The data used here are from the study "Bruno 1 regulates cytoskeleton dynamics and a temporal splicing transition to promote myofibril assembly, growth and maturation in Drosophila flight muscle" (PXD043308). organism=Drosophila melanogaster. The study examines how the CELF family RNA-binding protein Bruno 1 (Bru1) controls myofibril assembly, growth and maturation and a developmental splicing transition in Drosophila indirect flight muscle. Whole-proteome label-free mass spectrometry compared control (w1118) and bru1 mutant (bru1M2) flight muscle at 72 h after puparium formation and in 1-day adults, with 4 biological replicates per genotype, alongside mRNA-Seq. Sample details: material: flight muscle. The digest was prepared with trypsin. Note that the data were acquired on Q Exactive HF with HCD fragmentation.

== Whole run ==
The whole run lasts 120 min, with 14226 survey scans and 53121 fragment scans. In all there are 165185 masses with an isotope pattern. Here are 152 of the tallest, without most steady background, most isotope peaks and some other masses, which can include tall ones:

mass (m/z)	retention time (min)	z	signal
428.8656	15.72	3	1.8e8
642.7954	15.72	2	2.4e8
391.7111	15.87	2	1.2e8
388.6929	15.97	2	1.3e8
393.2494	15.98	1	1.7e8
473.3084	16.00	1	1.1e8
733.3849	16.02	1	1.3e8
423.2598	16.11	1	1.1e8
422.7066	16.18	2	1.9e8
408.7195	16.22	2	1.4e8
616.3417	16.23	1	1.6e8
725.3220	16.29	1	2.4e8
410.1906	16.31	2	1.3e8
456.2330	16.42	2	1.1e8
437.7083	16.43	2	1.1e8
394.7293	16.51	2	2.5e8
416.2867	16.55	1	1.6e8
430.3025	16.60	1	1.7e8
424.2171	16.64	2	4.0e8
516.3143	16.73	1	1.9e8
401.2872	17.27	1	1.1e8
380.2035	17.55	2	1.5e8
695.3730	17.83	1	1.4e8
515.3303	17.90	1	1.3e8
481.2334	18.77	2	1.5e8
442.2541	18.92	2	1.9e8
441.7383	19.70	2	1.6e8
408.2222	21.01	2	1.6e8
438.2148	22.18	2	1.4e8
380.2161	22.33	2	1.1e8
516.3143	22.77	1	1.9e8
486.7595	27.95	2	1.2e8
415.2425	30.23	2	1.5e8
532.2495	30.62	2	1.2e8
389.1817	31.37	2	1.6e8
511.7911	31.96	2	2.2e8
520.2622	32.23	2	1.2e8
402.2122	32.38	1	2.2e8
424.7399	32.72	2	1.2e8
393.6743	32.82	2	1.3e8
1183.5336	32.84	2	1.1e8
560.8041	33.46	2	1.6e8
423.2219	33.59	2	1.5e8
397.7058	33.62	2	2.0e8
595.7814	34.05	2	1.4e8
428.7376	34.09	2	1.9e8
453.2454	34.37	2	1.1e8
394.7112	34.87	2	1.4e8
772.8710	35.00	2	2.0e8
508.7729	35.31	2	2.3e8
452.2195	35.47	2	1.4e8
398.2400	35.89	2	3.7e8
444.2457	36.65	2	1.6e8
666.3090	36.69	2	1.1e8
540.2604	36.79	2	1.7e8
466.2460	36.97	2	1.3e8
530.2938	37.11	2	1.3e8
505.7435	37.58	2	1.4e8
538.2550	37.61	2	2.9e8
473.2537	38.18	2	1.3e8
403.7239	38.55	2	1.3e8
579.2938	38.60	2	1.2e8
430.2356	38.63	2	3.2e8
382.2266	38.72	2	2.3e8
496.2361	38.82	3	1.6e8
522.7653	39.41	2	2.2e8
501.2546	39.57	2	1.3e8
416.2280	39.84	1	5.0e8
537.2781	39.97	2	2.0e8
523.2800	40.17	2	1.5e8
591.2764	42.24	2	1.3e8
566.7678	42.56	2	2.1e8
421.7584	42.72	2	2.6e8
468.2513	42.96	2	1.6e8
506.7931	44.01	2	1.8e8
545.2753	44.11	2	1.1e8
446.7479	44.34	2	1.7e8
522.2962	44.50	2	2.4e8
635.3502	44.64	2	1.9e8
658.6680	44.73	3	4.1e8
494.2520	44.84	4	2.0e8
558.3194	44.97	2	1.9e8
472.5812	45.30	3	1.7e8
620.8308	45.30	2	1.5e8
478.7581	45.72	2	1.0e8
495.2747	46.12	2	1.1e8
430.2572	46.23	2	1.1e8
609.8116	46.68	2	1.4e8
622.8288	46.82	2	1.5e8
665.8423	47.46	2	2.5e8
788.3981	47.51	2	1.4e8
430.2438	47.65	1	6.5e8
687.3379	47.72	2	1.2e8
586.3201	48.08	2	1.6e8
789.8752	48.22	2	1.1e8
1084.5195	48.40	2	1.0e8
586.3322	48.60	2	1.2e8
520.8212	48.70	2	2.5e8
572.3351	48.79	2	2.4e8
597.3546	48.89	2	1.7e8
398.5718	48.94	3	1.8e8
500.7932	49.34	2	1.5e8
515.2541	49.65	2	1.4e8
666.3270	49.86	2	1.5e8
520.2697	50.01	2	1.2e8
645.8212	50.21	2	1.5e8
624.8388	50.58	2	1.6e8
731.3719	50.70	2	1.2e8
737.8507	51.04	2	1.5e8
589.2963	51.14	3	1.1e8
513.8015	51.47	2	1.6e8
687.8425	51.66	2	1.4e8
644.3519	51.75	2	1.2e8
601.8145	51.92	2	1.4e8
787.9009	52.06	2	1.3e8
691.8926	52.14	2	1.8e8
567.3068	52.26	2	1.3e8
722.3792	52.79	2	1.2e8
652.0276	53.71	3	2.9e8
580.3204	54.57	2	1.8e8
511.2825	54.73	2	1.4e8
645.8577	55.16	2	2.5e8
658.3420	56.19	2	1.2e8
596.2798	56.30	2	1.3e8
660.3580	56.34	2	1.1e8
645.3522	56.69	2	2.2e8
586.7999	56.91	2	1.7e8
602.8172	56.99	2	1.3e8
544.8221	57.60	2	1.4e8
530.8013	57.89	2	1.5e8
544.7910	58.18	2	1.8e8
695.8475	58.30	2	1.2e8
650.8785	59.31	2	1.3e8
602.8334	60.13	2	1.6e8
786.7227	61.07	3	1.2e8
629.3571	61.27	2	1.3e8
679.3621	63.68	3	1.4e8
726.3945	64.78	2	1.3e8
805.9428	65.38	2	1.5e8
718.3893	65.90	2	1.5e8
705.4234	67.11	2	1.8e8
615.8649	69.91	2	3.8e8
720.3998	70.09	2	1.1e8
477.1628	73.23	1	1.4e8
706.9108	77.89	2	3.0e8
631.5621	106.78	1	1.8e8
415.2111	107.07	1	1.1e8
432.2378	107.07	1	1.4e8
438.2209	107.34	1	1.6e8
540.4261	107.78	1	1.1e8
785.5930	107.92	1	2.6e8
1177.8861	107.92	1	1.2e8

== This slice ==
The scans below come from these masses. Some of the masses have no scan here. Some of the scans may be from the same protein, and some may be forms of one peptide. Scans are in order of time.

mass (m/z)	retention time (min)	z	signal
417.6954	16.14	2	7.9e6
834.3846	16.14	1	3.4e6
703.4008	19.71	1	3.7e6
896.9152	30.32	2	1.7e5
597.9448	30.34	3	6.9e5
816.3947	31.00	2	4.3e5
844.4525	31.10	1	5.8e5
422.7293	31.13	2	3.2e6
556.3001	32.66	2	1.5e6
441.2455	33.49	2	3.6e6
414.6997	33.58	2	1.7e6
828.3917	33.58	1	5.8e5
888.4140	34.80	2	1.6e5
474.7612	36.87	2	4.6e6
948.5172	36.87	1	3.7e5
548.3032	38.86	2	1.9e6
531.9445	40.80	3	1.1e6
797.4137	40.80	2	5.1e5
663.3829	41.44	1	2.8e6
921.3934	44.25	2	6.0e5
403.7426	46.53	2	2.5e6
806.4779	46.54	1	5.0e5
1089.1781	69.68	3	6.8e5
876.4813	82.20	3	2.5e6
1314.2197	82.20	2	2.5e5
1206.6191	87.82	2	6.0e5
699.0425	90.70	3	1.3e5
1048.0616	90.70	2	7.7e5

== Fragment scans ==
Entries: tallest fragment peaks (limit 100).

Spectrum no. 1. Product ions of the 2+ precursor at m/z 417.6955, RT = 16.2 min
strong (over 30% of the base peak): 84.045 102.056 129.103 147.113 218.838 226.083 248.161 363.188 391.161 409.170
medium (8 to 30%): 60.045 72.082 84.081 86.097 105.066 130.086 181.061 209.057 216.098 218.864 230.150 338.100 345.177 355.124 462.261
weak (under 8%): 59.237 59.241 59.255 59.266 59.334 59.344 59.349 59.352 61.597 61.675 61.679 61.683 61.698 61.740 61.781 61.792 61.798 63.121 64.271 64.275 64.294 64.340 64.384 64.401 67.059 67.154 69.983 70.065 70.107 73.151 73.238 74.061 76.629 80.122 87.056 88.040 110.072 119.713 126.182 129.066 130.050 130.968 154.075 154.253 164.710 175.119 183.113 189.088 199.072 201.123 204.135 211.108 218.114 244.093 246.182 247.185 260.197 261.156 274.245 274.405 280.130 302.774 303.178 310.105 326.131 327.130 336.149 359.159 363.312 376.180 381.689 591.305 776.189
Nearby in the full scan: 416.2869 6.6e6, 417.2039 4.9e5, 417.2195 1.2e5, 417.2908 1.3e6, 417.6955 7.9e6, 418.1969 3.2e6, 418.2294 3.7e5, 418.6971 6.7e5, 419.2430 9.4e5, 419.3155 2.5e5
Fragment annotation:
147.113	y1
248.161	y2
363.188	y3
462.261	y4
591.305	y5
244.093	b2
129.103	y1-18
130.086	y1-17
230.150	y2-18
345.177	y3-18
226.083	b2-18
355.124	b3-18
102.056	a1
216.098	a2
72.082	immonium V
74.061	immonium T
84.045	immonium E-18
84.081	immonium K-17
87.056	immonium N
88.040	immonium D
Matches:
- ENEVDTK (prob. 99%)
Protein: Smooth, isoform T (sm, A0A0B4K7I2)

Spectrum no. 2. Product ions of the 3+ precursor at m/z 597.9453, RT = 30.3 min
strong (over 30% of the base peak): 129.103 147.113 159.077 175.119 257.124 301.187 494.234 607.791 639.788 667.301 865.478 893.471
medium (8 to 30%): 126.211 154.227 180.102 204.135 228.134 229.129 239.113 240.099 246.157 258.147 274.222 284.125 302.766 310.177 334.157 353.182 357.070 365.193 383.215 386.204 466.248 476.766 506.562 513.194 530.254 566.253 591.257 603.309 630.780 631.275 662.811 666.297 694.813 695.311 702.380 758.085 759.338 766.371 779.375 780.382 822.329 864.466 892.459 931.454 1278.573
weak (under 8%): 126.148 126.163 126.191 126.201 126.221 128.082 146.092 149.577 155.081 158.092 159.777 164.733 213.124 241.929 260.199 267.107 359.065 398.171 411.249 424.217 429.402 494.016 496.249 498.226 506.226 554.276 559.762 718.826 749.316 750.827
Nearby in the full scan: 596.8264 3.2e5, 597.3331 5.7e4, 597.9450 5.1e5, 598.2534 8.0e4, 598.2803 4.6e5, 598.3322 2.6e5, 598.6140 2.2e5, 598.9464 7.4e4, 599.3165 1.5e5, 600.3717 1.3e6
Fragment annotation:
175.119	y1
246.157	y2
383.215	y3
530.254	y4
667.301	y5
334.157	y5^2
766.371	y6
498.226	y8^2
591.257	y10^2
1278.573	y11
639.788	y11^2
159.077	b2
258.147	b3
386.204	b4
158.092	y1-17
229.129	y2-17
603.309	y5-64
702.380	y6-64
931.454	y8-64
607.791	y11-64^2
630.780	y11-18^2
631.275	y11-17^2
694.813	y12-18^2
695.311	y12-17^2
759.338	y13-17^2
496.249	b5-18
779.375	b8-18
284.125	internal PGE
398.171	internal PGEN
513.194	internal PGEND
Matches:
- TGVQQPGENDVHM[Oxidation]HAR (prob. 99%)
Protein: Smooth, isoform T (sm, A0A0B4K7I2)

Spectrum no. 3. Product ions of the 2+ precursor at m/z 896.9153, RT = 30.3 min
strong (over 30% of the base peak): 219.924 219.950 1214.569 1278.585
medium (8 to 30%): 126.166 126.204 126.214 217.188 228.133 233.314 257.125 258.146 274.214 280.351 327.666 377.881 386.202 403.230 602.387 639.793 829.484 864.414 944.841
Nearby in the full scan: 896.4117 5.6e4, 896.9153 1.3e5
Fragment annotation:
1278.585	y11
639.793	y11^2
258.146	b3
386.202	b4
1214.569	y11-64
864.414	precursor-64^2
Matches:
- TGVQQPGENDVHM[Oxidation]HAR selected as M+1 (prob. 55%)
Protein: Smooth, isoform T (sm, A0A0B4K7I2), if the peptide is right

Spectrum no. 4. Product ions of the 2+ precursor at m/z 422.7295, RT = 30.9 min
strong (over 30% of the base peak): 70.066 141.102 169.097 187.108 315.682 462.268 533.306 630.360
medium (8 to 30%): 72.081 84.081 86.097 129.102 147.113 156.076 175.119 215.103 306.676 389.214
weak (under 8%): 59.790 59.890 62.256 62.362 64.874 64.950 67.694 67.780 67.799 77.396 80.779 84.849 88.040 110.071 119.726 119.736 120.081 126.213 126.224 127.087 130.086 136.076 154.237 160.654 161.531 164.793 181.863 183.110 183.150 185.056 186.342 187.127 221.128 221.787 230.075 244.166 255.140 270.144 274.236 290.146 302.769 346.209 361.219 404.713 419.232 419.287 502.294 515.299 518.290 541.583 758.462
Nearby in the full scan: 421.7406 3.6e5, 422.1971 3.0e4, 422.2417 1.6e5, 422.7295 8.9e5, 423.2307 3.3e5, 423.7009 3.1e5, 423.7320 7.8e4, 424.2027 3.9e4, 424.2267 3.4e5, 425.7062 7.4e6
Fragment annotation:
175.119	y1
361.219	y3
462.268	y4
533.306	y5
630.360	y6
315.682	y6^2
215.103	b2
515.299	y5-18
306.676	y6-18^2
88.040	a1
187.108	a2
141.102	internal PA-28
169.097	internal PA
270.144	internal PAT
70.066	immonium P
72.081	immonium V
Matches:
- DVPATSVR (prob. 95%)
Protein: Smooth, isoform T (sm, A0A0B4K7I2)

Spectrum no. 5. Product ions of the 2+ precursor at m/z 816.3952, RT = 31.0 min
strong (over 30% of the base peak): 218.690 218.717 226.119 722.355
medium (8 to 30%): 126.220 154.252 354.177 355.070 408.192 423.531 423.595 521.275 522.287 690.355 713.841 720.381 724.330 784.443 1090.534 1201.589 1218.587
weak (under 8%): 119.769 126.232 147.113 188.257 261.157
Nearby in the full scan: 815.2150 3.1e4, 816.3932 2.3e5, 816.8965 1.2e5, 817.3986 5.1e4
Fragment annotation:
147.113	y1
261.157	y2
408.192	y3
521.275	y4
720.381	y6
1090.534	y9
1218.587	y10
722.355	y12^2
690.355	y12-64^2
713.841	y12-17^2
354.177	internal PQQ
Matches:
- STPQQNQQQALM[Oxidation]NK (prob. 99%)
Protein: Smooth, isoform T (sm, A0A0B4K7I2)

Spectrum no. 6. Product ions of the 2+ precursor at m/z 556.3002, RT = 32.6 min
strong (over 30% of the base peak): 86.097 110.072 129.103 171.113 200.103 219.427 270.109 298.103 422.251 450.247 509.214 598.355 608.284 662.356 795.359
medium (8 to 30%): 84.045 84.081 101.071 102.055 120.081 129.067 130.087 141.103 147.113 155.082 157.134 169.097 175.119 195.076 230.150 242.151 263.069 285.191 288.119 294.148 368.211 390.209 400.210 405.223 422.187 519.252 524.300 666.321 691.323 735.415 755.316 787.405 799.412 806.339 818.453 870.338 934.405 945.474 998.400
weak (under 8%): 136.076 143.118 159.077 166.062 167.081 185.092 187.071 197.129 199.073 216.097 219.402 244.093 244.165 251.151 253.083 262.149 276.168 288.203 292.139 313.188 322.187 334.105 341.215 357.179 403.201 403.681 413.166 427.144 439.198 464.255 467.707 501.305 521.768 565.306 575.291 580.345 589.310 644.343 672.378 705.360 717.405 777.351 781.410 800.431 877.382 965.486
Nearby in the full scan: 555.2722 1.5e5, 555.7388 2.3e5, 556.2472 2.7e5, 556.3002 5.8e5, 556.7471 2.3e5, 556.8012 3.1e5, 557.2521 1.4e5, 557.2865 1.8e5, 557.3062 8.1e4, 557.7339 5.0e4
Fragment annotation:
147.113	y1
294.148	y2
464.255	y4
565.306	y5
662.356	y6
799.412	y7
400.210	y7^2
129.067	b2
200.103	b3
313.188	b4
450.247	b5
705.360	b8
818.453	b9
965.486	b10
129.103	y1-18
130.087	y1-17
230.150	y2-64
390.209	y3-17
501.305	y5-64
598.355	y6-64
644.343	y6-18
735.415	y7-64
781.410	y7-18
368.211	y7-64^2
101.071	a2
285.191	a4
422.251	a5
524.300	precursor-64^2
322.187	internal AIH
84.081	immonium K-17
86.097	immonium L/I
110.072	immonium H
Matches:
- GAAIHPTGLM[Oxidation]K (prob. 99%)
Protein: Smooth, isoform T (sm, A0A0B4K7I2)

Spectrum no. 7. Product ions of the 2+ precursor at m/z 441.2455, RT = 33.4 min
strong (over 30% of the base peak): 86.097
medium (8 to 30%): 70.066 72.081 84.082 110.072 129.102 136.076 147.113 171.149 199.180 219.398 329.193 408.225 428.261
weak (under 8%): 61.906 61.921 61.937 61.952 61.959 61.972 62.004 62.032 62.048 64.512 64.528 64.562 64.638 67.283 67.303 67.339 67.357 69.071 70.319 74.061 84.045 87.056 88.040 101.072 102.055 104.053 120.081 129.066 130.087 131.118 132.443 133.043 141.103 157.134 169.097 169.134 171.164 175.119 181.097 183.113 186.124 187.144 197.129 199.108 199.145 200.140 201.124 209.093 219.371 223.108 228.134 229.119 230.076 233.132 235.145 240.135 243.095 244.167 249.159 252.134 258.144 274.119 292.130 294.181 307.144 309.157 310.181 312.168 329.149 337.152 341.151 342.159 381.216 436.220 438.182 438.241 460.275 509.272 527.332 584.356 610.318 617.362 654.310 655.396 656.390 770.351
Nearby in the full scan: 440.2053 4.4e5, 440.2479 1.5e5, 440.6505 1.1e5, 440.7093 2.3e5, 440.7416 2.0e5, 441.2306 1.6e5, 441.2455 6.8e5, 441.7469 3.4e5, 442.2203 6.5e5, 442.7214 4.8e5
Fragment annotation:
175.119	y1
329.193	y3
428.261	y4
527.332	y5
584.356	y6
655.396	y7
312.168	y3-17
209.093	b2-18
337.152	b4-18
436.220	b5-18
102.055	a1
199.108	a2
228.134	internal AGV
70.066	immonium P
72.081	immonium V
84.045	immonium E-18
Matches:
- EPAGVVPGR (prob. 99%)
Protein: Smooth, isoform T (sm, A0A0B4K7I2)
Looks chimeric with: IC[Carbamidomethyl]TQSFK (2+), giving y1 147.113, y2 294.181, y3 381.216, y4 509.272, y5 610.318, y6 770.351

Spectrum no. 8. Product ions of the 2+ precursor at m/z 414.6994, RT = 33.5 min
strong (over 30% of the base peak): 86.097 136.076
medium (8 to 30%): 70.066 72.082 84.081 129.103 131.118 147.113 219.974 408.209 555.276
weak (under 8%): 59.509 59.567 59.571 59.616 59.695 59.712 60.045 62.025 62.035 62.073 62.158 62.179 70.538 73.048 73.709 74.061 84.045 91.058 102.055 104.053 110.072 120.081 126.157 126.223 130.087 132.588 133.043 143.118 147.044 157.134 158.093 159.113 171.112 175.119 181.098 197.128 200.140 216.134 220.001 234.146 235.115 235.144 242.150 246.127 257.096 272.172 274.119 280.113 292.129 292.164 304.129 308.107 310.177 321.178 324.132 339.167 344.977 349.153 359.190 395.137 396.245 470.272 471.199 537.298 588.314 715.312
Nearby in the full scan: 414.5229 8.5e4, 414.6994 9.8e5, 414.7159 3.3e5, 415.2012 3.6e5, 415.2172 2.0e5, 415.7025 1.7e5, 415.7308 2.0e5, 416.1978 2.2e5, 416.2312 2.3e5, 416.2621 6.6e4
Fragment annotation:
147.113	y1
234.146	y2
321.178	y3
408.209	y4
555.276	y5
715.312	y6
274.119	b2
129.103	y1-18
130.087	y1-17
216.134	y2-18
349.153	y6-18^2
246.127	a2
395.137	internal C[Carbamidomethyl]FS
60.045	immonium S
84.081	immonium K-17
86.097	immonium L/I
120.081	immonium F
133.043	immonium C(cam)
Matches:
- LC[Carbamidomethyl]FSSSK (prob. 99%)
Protein: Smooth, isoform T (sm, A0A0B4K7I2)

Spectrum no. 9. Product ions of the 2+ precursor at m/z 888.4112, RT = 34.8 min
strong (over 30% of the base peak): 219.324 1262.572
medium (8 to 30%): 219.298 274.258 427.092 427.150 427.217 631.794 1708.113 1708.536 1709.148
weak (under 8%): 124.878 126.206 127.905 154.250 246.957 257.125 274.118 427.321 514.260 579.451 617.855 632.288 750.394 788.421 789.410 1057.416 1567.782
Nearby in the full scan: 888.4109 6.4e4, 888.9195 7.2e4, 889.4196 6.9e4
Fragment annotation:
750.394	y6
514.260	b5
1262.572	b12
631.794	b12^2
Matches:
- TGVQQPGENDVHMHAR (prob. 60%)
Protein: Smooth, isoform T (sm, A0A0B4K7I2), if the peptide is right

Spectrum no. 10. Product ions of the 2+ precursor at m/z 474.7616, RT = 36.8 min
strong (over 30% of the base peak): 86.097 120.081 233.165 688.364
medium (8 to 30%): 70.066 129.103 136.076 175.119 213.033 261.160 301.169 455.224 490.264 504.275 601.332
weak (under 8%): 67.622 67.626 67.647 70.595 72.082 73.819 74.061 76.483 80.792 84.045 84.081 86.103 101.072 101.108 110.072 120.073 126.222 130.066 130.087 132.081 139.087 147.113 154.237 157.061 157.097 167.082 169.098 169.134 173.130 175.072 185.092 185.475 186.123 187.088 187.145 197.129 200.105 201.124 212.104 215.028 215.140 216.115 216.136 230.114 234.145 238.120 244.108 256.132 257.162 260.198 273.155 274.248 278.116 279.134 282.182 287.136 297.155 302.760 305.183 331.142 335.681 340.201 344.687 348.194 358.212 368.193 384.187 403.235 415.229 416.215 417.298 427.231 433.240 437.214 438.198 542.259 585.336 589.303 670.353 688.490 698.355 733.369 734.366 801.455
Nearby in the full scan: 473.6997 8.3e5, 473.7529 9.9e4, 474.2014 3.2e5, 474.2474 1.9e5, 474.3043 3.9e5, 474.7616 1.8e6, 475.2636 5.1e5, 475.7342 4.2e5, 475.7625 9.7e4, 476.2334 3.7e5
Fragment annotation:
147.113	y1
234.145	y2
305.183	y3
433.240	y4
504.275	y5
601.332	y6
301.169	y6^2
688.364	y7
344.687	y7^2
801.455	y8
261.160	b2
348.194	b3
129.103	y1-18
130.087	y1-17
216.136	y2-18
415.229	y4-18
416.215	y4-17
670.353	y7-18
335.681	y7-18^2
427.231	b4-18
698.355	b7-17
233.165	a2
157.097	internal SP-28
167.082	internal SP-18
169.098	internal PA
173.130	internal LS-28
185.092	internal SP
200.105	internal AQ
201.124	internal LS
238.120	internal SPA-18
256.132	internal SPA
287.136	internal QAS
297.155	internal PAQ
368.193	internal PAQA
384.187	internal SPAQ
455.224	internal PAQAS
70.066	immonium P
84.045	immonium Q-17
84.081	immonium K-17
86.097	immonium L/I
101.072	immonium Q
101.108	immonium K
120.081	immonium F
Matches:
- FLSPAQASK (prob. 99%)
Protein: Smooth, isoform T (sm, A0A0B4K7I2)

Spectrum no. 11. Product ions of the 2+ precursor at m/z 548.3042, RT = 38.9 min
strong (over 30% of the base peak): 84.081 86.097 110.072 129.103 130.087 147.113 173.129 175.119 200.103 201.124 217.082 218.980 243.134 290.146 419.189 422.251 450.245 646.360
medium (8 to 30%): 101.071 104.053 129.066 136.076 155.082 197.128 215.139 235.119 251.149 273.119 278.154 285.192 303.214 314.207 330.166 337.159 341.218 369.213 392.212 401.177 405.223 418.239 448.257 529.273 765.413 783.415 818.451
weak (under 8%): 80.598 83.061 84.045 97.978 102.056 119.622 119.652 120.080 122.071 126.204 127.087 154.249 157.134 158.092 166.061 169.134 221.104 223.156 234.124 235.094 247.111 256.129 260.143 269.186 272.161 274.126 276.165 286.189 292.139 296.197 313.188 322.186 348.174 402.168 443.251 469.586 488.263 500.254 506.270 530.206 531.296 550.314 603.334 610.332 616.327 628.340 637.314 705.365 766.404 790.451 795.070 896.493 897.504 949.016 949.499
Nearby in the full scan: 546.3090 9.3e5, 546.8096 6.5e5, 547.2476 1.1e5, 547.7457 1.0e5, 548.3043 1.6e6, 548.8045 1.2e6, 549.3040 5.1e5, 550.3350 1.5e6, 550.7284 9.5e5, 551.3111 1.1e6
Against scan 6, this peptide measures about 15.99 Da lighter. Recurring here: scan 6's b2, b3, b4, b5, b8, b9 and y1. Moved by the same mass: that scan's b10 to 949.499, y2 to 278.154, y4 to 448.257, y6 to 646.360, y7 to 783.415.
Fragment annotation:
147.113	y1
278.154	y2
448.257	y4
646.360	y6
783.415	y7
392.212	y7^2
896.493	y8
129.066	b2
200.103	b3
313.188	b4
450.245	b5
705.365	b8
818.451	b9
949.499	b10
129.103	y1-18
130.087	y1-17
260.143	y2-18
531.296	y5-18
628.340	y6-18
765.413	y7-18
101.071	a2
285.192	a4
422.251	a5
223.156	internal IH-28
235.119	internal HP
251.149	internal IH
256.129	internal PTG
272.161	internal TGL
322.186	internal AIH
369.213	internal PTGL
500.254	internal PTGLM
84.081	immonium K-17
86.097	immonium L/I
104.053	immonium M
110.072	immonium H
Matches:
- GAAIHPTGLMK (prob. 99%)
Protein: Smooth, isoform T (sm, A0A0B4K7I2)

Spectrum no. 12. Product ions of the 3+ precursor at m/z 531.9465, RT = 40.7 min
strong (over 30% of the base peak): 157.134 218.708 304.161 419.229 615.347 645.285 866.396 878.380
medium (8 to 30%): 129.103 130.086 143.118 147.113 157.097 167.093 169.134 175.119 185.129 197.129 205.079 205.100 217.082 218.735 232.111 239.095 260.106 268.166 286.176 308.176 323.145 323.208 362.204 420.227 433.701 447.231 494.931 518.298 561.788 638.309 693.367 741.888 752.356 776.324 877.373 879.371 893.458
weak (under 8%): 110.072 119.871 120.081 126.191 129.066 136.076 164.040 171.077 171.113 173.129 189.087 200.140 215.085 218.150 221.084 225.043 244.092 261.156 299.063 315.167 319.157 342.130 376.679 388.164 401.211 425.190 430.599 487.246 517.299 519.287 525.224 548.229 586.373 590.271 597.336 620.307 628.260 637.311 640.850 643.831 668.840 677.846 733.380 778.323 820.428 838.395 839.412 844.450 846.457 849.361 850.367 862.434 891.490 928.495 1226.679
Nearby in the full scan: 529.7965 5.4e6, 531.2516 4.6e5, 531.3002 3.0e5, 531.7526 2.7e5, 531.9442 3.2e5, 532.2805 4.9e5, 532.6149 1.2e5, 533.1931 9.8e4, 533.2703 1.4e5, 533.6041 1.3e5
Fragment annotation:
147.113	y1
261.156	y3
362.204	y4
419.229	y5
518.298	y6
615.347	y7
308.176	y7^2
260.106	b2
388.164	b3
525.224	b4
638.309	b5
752.356	b6
376.679	b6^2
866.396	b7
433.701	b7^2
129.103	y1-18
130.086	y1-17
401.211	y5-18
597.336	y7-18
849.361	b7-17
425.190	b7-17^2
232.111	a2
838.395	a7
315.167	internal VGTG
110.072	immonium H
Matches:
- C[Carbamidomethyl]VQHLNNIPVGTGGK (prob. 99%)
Protein: Smooth, isoform T (sm, A0A0B4K7I2)

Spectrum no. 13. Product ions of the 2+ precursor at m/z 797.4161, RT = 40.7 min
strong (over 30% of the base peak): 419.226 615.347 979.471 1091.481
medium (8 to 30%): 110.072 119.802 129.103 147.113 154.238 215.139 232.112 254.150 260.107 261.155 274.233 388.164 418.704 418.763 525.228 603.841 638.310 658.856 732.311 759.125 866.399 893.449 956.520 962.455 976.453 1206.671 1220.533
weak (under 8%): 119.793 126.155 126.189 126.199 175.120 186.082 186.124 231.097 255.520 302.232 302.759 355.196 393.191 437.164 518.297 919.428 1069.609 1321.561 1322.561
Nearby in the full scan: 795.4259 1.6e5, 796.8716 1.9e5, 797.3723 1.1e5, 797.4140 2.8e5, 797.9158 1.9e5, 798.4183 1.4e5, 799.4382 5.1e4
Same neutral mass as scan 12, in a different charge state and at about the same time. The peaks in common include scan 12's b4, b5, b7, y1, y3, y5, y6 and y7.
Fragment annotation:
147.113	y1
261.155	y3
419.226	y5
518.297	y6
615.347	y7
956.520	y10
1069.609	y11
1206.671	y12
603.841	y12^2
260.107	b2
388.164	b3
525.228	b4
638.310	b5
866.399	b7
979.471	b8
129.103	y1-18
186.124	y2-18
658.856	y13-18^2
962.455	b8-17
232.112	a2
254.150	internal PVG
110.072	immonium H
Matches:
- C[Carbamidomethyl]VQHLNNIPVGTGGK (prob. 99%)
Protein: Smooth, isoform T (sm, A0A0B4K7I2)

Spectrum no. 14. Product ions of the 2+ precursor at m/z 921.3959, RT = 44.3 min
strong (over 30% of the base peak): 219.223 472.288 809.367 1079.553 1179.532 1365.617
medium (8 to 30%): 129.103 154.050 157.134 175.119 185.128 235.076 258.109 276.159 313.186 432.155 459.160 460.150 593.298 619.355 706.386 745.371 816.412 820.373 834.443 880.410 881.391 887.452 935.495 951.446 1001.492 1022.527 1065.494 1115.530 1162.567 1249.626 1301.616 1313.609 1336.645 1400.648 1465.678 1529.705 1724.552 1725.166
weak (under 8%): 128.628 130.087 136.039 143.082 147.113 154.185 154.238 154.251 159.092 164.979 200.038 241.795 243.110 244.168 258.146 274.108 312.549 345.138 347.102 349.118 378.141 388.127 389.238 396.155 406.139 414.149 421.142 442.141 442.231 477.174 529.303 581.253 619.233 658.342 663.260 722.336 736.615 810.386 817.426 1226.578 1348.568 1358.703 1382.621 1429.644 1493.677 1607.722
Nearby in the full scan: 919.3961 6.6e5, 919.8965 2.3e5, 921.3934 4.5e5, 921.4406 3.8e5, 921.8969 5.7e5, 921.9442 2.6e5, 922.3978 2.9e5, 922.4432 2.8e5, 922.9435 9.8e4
Fragment annotation:
147.113	y1
276.159	y2
389.238	y3
593.298	y5
722.336	y6
809.367	y7
880.410	y8
951.446	y9
1065.494	y10
1179.532	y11
1365.617	y12
1493.677	y14
1607.722	y15
235.076	b2
349.118	b3
406.139	b4
477.174	b5
663.260	b6
129.103	y1-18
130.087	y1-17
258.146	y2-18
529.303	y5-64
658.342	y6-64
745.371	y7-64
816.412	y8-64
887.452	y9-64
1001.492	y10-64
1115.530	y11-64
581.253	y11-18^2
1301.616	y12-64
1348.568	y12-17
388.127	b4-18
459.160	b5-18
460.150	b5-17
243.110	internal NGA
345.138	internal ASEG
421.142	internal SEGM[Oxidation]
159.092	immonium W
Matches:
- SM[Oxidation]NGAWNNAASEGM[Oxidation]IEK (prob. 99%)
Protein: Smooth, isoform T (sm, A0A0B4K7I2)
Looks chimeric with: AIQESSM[Oxidation]GSTQSFPVTR (2+), giving y1 175.119, b2 185.128, b3 313.186, b4 442.231, y4 472.288, y5 619.355, y6 706.386, y7 834.443, y8 935.495, y9 1022.527, y10 1079.553, y11 1226.578, y12 1313.609, y13 1400.648

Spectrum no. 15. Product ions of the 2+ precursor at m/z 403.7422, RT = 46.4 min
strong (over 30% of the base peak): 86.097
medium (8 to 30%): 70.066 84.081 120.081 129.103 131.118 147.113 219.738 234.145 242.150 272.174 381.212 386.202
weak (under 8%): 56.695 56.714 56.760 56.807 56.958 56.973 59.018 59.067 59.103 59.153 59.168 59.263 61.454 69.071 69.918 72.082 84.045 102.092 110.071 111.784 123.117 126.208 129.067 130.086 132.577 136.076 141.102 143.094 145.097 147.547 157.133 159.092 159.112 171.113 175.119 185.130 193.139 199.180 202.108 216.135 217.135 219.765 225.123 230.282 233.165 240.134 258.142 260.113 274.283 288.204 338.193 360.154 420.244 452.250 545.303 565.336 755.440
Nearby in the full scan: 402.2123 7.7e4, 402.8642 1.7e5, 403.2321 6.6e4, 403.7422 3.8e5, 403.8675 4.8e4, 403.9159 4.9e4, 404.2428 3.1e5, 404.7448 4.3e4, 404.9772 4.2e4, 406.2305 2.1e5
Fragment annotation:
147.113	y1
234.145	y2
381.212	y3
452.250	y4
565.336	y5
242.150	b2
129.103	y1-18
130.086	y1-17
216.135	y2-18
338.193	y6-18^2
225.123	b2-17
157.133	internal IA-28
185.130	internal IA
84.045	immonium Q-17
84.081	immonium K-17
86.097	immonium L/I
120.081	immonium F
Matches:
- IQIAFSK (prob. 99%)
Protein: Smooth, isoform T (sm, A0A0B4K7I2)

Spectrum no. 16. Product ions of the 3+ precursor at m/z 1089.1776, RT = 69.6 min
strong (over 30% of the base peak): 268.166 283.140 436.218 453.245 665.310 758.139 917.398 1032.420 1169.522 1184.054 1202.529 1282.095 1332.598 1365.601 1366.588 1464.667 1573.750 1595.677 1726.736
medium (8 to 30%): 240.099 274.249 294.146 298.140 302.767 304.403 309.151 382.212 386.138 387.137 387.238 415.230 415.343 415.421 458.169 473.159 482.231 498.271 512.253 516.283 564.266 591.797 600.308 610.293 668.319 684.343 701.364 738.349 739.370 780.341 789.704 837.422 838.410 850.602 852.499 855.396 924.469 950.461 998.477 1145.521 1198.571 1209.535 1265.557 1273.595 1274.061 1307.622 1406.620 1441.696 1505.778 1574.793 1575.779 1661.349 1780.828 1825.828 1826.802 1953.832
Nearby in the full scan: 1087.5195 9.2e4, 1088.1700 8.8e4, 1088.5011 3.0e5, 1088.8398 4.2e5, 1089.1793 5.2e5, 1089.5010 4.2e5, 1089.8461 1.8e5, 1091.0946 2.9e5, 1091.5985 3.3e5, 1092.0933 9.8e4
Fragment annotation:
564.266	y5
665.310	y6
780.341	y7
917.398	y8
1032.420	y9
1145.521	y10
1202.529	y11
1365.601	y12
1464.667	y13
1595.677	y14
1726.736	y15
1825.828	y16
1953.832	y18
1169.522	y22^2
1282.095	y24^2
1332.598	y25^2
283.140	b3
382.212	b4
453.245	b5
600.308	b6
701.364	b7
436.218	b5-17
684.343	b7-17
268.166	internal APV
516.283	internal PVAFT
610.293	internal PQGQAQ
Matches:
- NAPVAFTPQGQAQGAVMMVYGLDHDTSNTDK selected as M+2 (prob. 99%)
Protein: Smooth, isoform T (sm, A0A0B4K7I2)

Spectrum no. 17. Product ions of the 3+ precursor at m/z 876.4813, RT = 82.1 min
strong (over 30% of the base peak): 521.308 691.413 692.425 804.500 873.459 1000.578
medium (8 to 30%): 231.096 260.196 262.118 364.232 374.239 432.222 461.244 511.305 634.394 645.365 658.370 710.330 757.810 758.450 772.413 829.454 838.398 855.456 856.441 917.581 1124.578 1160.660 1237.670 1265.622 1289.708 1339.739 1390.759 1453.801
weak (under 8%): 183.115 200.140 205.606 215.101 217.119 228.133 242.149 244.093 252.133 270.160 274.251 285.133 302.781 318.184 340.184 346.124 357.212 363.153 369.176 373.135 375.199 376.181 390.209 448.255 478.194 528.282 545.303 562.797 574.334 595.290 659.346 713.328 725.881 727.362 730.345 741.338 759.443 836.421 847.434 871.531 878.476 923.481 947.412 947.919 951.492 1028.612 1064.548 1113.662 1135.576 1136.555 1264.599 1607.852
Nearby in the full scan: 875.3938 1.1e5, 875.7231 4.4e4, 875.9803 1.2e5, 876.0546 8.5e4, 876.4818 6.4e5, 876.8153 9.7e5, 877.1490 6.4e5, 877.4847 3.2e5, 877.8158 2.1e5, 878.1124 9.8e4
Fragment annotation:
260.196	y2
374.239	y3
521.308	y4
634.394	y5
691.413	y6
804.500	y7
917.581	y8
1160.660	y10
1289.708	y11
645.365	y11^2
1390.759	y12
829.454	y15^2
364.232	b3
511.305	b4
658.370	b5
772.413	b6
873.459	b7
1124.578	b10
562.797	b10^2
1237.670	b11
357.212	y3-17
1028.612	y9-17
855.456	b7-18
856.441	b7-17
200.140	internal NI-28
228.133	internal NI
231.096	internal TE
242.149	internal QL
244.093	internal DQ
252.133	internal PPG
262.118	internal FN
285.133	internal HF
346.124	internal TED
373.135	internal EDQ
432.222	internal GIFN
Matches:
- ILHFFNTPPGLTEDQLIGIFNIK (prob. 99%)
Protein: Smooth, isoform T (sm, A0A0B4K7I2)

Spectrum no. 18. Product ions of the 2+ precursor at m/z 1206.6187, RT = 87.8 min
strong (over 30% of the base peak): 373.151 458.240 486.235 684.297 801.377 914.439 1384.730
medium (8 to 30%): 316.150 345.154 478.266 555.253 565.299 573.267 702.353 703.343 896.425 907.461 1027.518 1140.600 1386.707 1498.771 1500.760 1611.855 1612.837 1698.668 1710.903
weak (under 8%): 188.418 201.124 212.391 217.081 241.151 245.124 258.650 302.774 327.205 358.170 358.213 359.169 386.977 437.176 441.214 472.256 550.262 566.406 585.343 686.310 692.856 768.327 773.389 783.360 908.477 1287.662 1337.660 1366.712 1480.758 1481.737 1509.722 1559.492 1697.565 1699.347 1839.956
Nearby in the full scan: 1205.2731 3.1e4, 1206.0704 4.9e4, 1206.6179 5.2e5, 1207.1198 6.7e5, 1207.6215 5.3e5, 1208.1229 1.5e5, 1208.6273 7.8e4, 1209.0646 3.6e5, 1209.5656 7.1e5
Fragment annotation:
478.266	y4
565.299	y5
702.353	y6
914.439	y8
1027.518	y9
1140.600	y10
1287.662	y11
1384.730	y12
692.856	y12^2
1611.855	y14
1839.956	y16
373.151	b3
486.235	b4
573.267	b5
801.377	b7
1498.771	b13
896.425	y8-18
1366.712	y12-18
1481.737	y13-17
555.253	b5-18
684.297	b6-18
783.360	b7-18
345.154	a3
458.240	a4
201.124	internal LS
217.081	internal SE
316.150	internal SEV
327.205	internal VIN
358.213	internal PFL
359.169	internal NPF
437.176	internal PDHS
472.256	internal INPF
Matches:
- [Gln->pyro-Glu]-QNFLSEVINPFLLPDHSPSFK (prob. 99%)
Protein: Smooth, isoform T (sm, A0A0B4K7I2)

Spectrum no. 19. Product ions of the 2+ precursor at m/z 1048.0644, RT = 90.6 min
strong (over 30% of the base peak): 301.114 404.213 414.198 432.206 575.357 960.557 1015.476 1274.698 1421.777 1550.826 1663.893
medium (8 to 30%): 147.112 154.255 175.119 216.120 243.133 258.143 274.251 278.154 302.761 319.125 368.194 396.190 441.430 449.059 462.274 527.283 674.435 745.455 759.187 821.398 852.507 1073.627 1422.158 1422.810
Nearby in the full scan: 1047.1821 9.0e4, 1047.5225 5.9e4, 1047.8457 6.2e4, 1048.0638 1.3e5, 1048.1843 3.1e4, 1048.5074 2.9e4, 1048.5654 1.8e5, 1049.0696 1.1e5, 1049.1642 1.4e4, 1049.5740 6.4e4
Fragment annotation:
147.112	y1
278.154	y2
462.274	y4
575.357	y5
674.435	y6
745.455	y7
960.557	y9
1073.627	y10
1274.698	y12
1421.777	y13
1550.826	y14
1663.893	y15
319.125	b4
432.206	b5
821.398	b8
301.114	b4-18
414.198	b5-18
527.283	b6-18
404.213	a5
243.133	internal IE
258.143	internal SGL
Matches:
- SSSGLIEFSNISQAVLAIMK (prob. 99%)
Protein: Smooth, isoform T (sm, A0A0B4K7I2)

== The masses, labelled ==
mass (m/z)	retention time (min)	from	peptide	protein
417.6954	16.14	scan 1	ENEVDTK	Smooth, isoform T (A0A0B4K7I2)
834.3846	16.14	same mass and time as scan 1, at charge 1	ENEVDTK	Smooth, isoform T (A0A0B4K7I2)
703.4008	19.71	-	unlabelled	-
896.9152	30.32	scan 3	TGVQQPGENDVHM[Oxidation]HAR selected as M+1 (uncertain)	Smooth, isoform T (A0A0B4K7I2), if the peptide is right
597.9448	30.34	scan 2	TGVQQPGENDVHM[Oxidation]HAR	Smooth, isoform T (A0A0B4K7I2)
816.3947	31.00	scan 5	STPQQNQQQALM[Oxidation]NK	Smooth, isoform T (A0A0B4K7I2)
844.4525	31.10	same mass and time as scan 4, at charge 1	DVPATSVR	Smooth, isoform T (A0A0B4K7I2)
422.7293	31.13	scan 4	DVPATSVR	Smooth, isoform T (A0A0B4K7I2)
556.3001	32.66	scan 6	GAAIHPTGLM[Oxidation]K	Smooth, isoform T (A0A0B4K7I2)
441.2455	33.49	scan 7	EPAGVVPGR	Smooth, isoform T (A0A0B4K7I2)
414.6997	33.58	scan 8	LC[Carbamidomethyl]FSSSK	Smooth, isoform T (A0A0B4K7I2)
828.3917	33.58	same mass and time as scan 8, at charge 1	LC[Carbamidomethyl]FSSSK	Smooth, isoform T (A0A0B4K7I2)
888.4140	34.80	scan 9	TGVQQPGENDVHMHAR (uncertain)	Smooth, isoform T (A0A0B4K7I2), if the peptide is right
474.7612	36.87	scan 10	FLSPAQASK	Smooth, isoform T (A0A0B4K7I2)
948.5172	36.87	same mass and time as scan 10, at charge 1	FLSPAQASK	Smooth, isoform T (A0A0B4K7I2)
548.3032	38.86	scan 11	GAAIHPTGLMK	Smooth, isoform T (A0A0B4K7I2)
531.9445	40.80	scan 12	C[Carbamidomethyl]VQHLNNIPVGTGGK	Smooth, isoform T (A0A0B4K7I2)
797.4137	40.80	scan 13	C[Carbamidomethyl]VQHLNNIPVGTGGK	Smooth, isoform T (A0A0B4K7I2)
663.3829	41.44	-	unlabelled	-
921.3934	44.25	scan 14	SM[Oxidation]NGAWNNAASEGM[Oxidation]IEK	Smooth, isoform T (A0A0B4K7I2)
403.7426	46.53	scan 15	IQIAFSK	Smooth, isoform T (A0A0B4K7I2)
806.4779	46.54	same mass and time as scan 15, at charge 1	IQIAFSK	Smooth, isoform T (A0A0B4K7I2)
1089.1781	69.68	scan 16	NAPVAFTPQGQAQGAVMMVYGLDHDTSNTDK selected as M+2	Smooth, isoform T (A0A0B4K7I2)
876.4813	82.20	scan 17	ILHFFNTPPGLTEDQLIGIFNIK	Smooth, isoform T (A0A0B4K7I2)
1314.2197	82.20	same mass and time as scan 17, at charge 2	ILHFFNTPPGLTEDQLIGIFNIK	Smooth, isoform T (A0A0B4K7I2)
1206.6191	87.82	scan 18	[Gln->pyro-Glu]-QNFLSEVINPFLLPDHSPSFK	Smooth, isoform T (A0A0B4K7I2)
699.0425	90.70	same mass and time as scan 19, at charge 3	SSSGLIEFSNISQAVLAIMK	Smooth, isoform T (A0A0B4K7I2)
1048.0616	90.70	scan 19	SSSGLIEFSNISQAVLAIMK	Smooth, isoform T (A0A0B4K7I2)

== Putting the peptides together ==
- Scans 1, 2, 4, 5, 6, 7, 8, 10, 11, 12, 13, 14, 15, 16, 17, 18 and 19: 15 peptides of Smooth, isoform T (sm, A0A0B4K7I2). These scans cover residues 35-64, 284-334, 371-413, 423-431, 440-470, 479-498 and 517-547 of its 552 residues. Scans 3 and 9 may belong here too.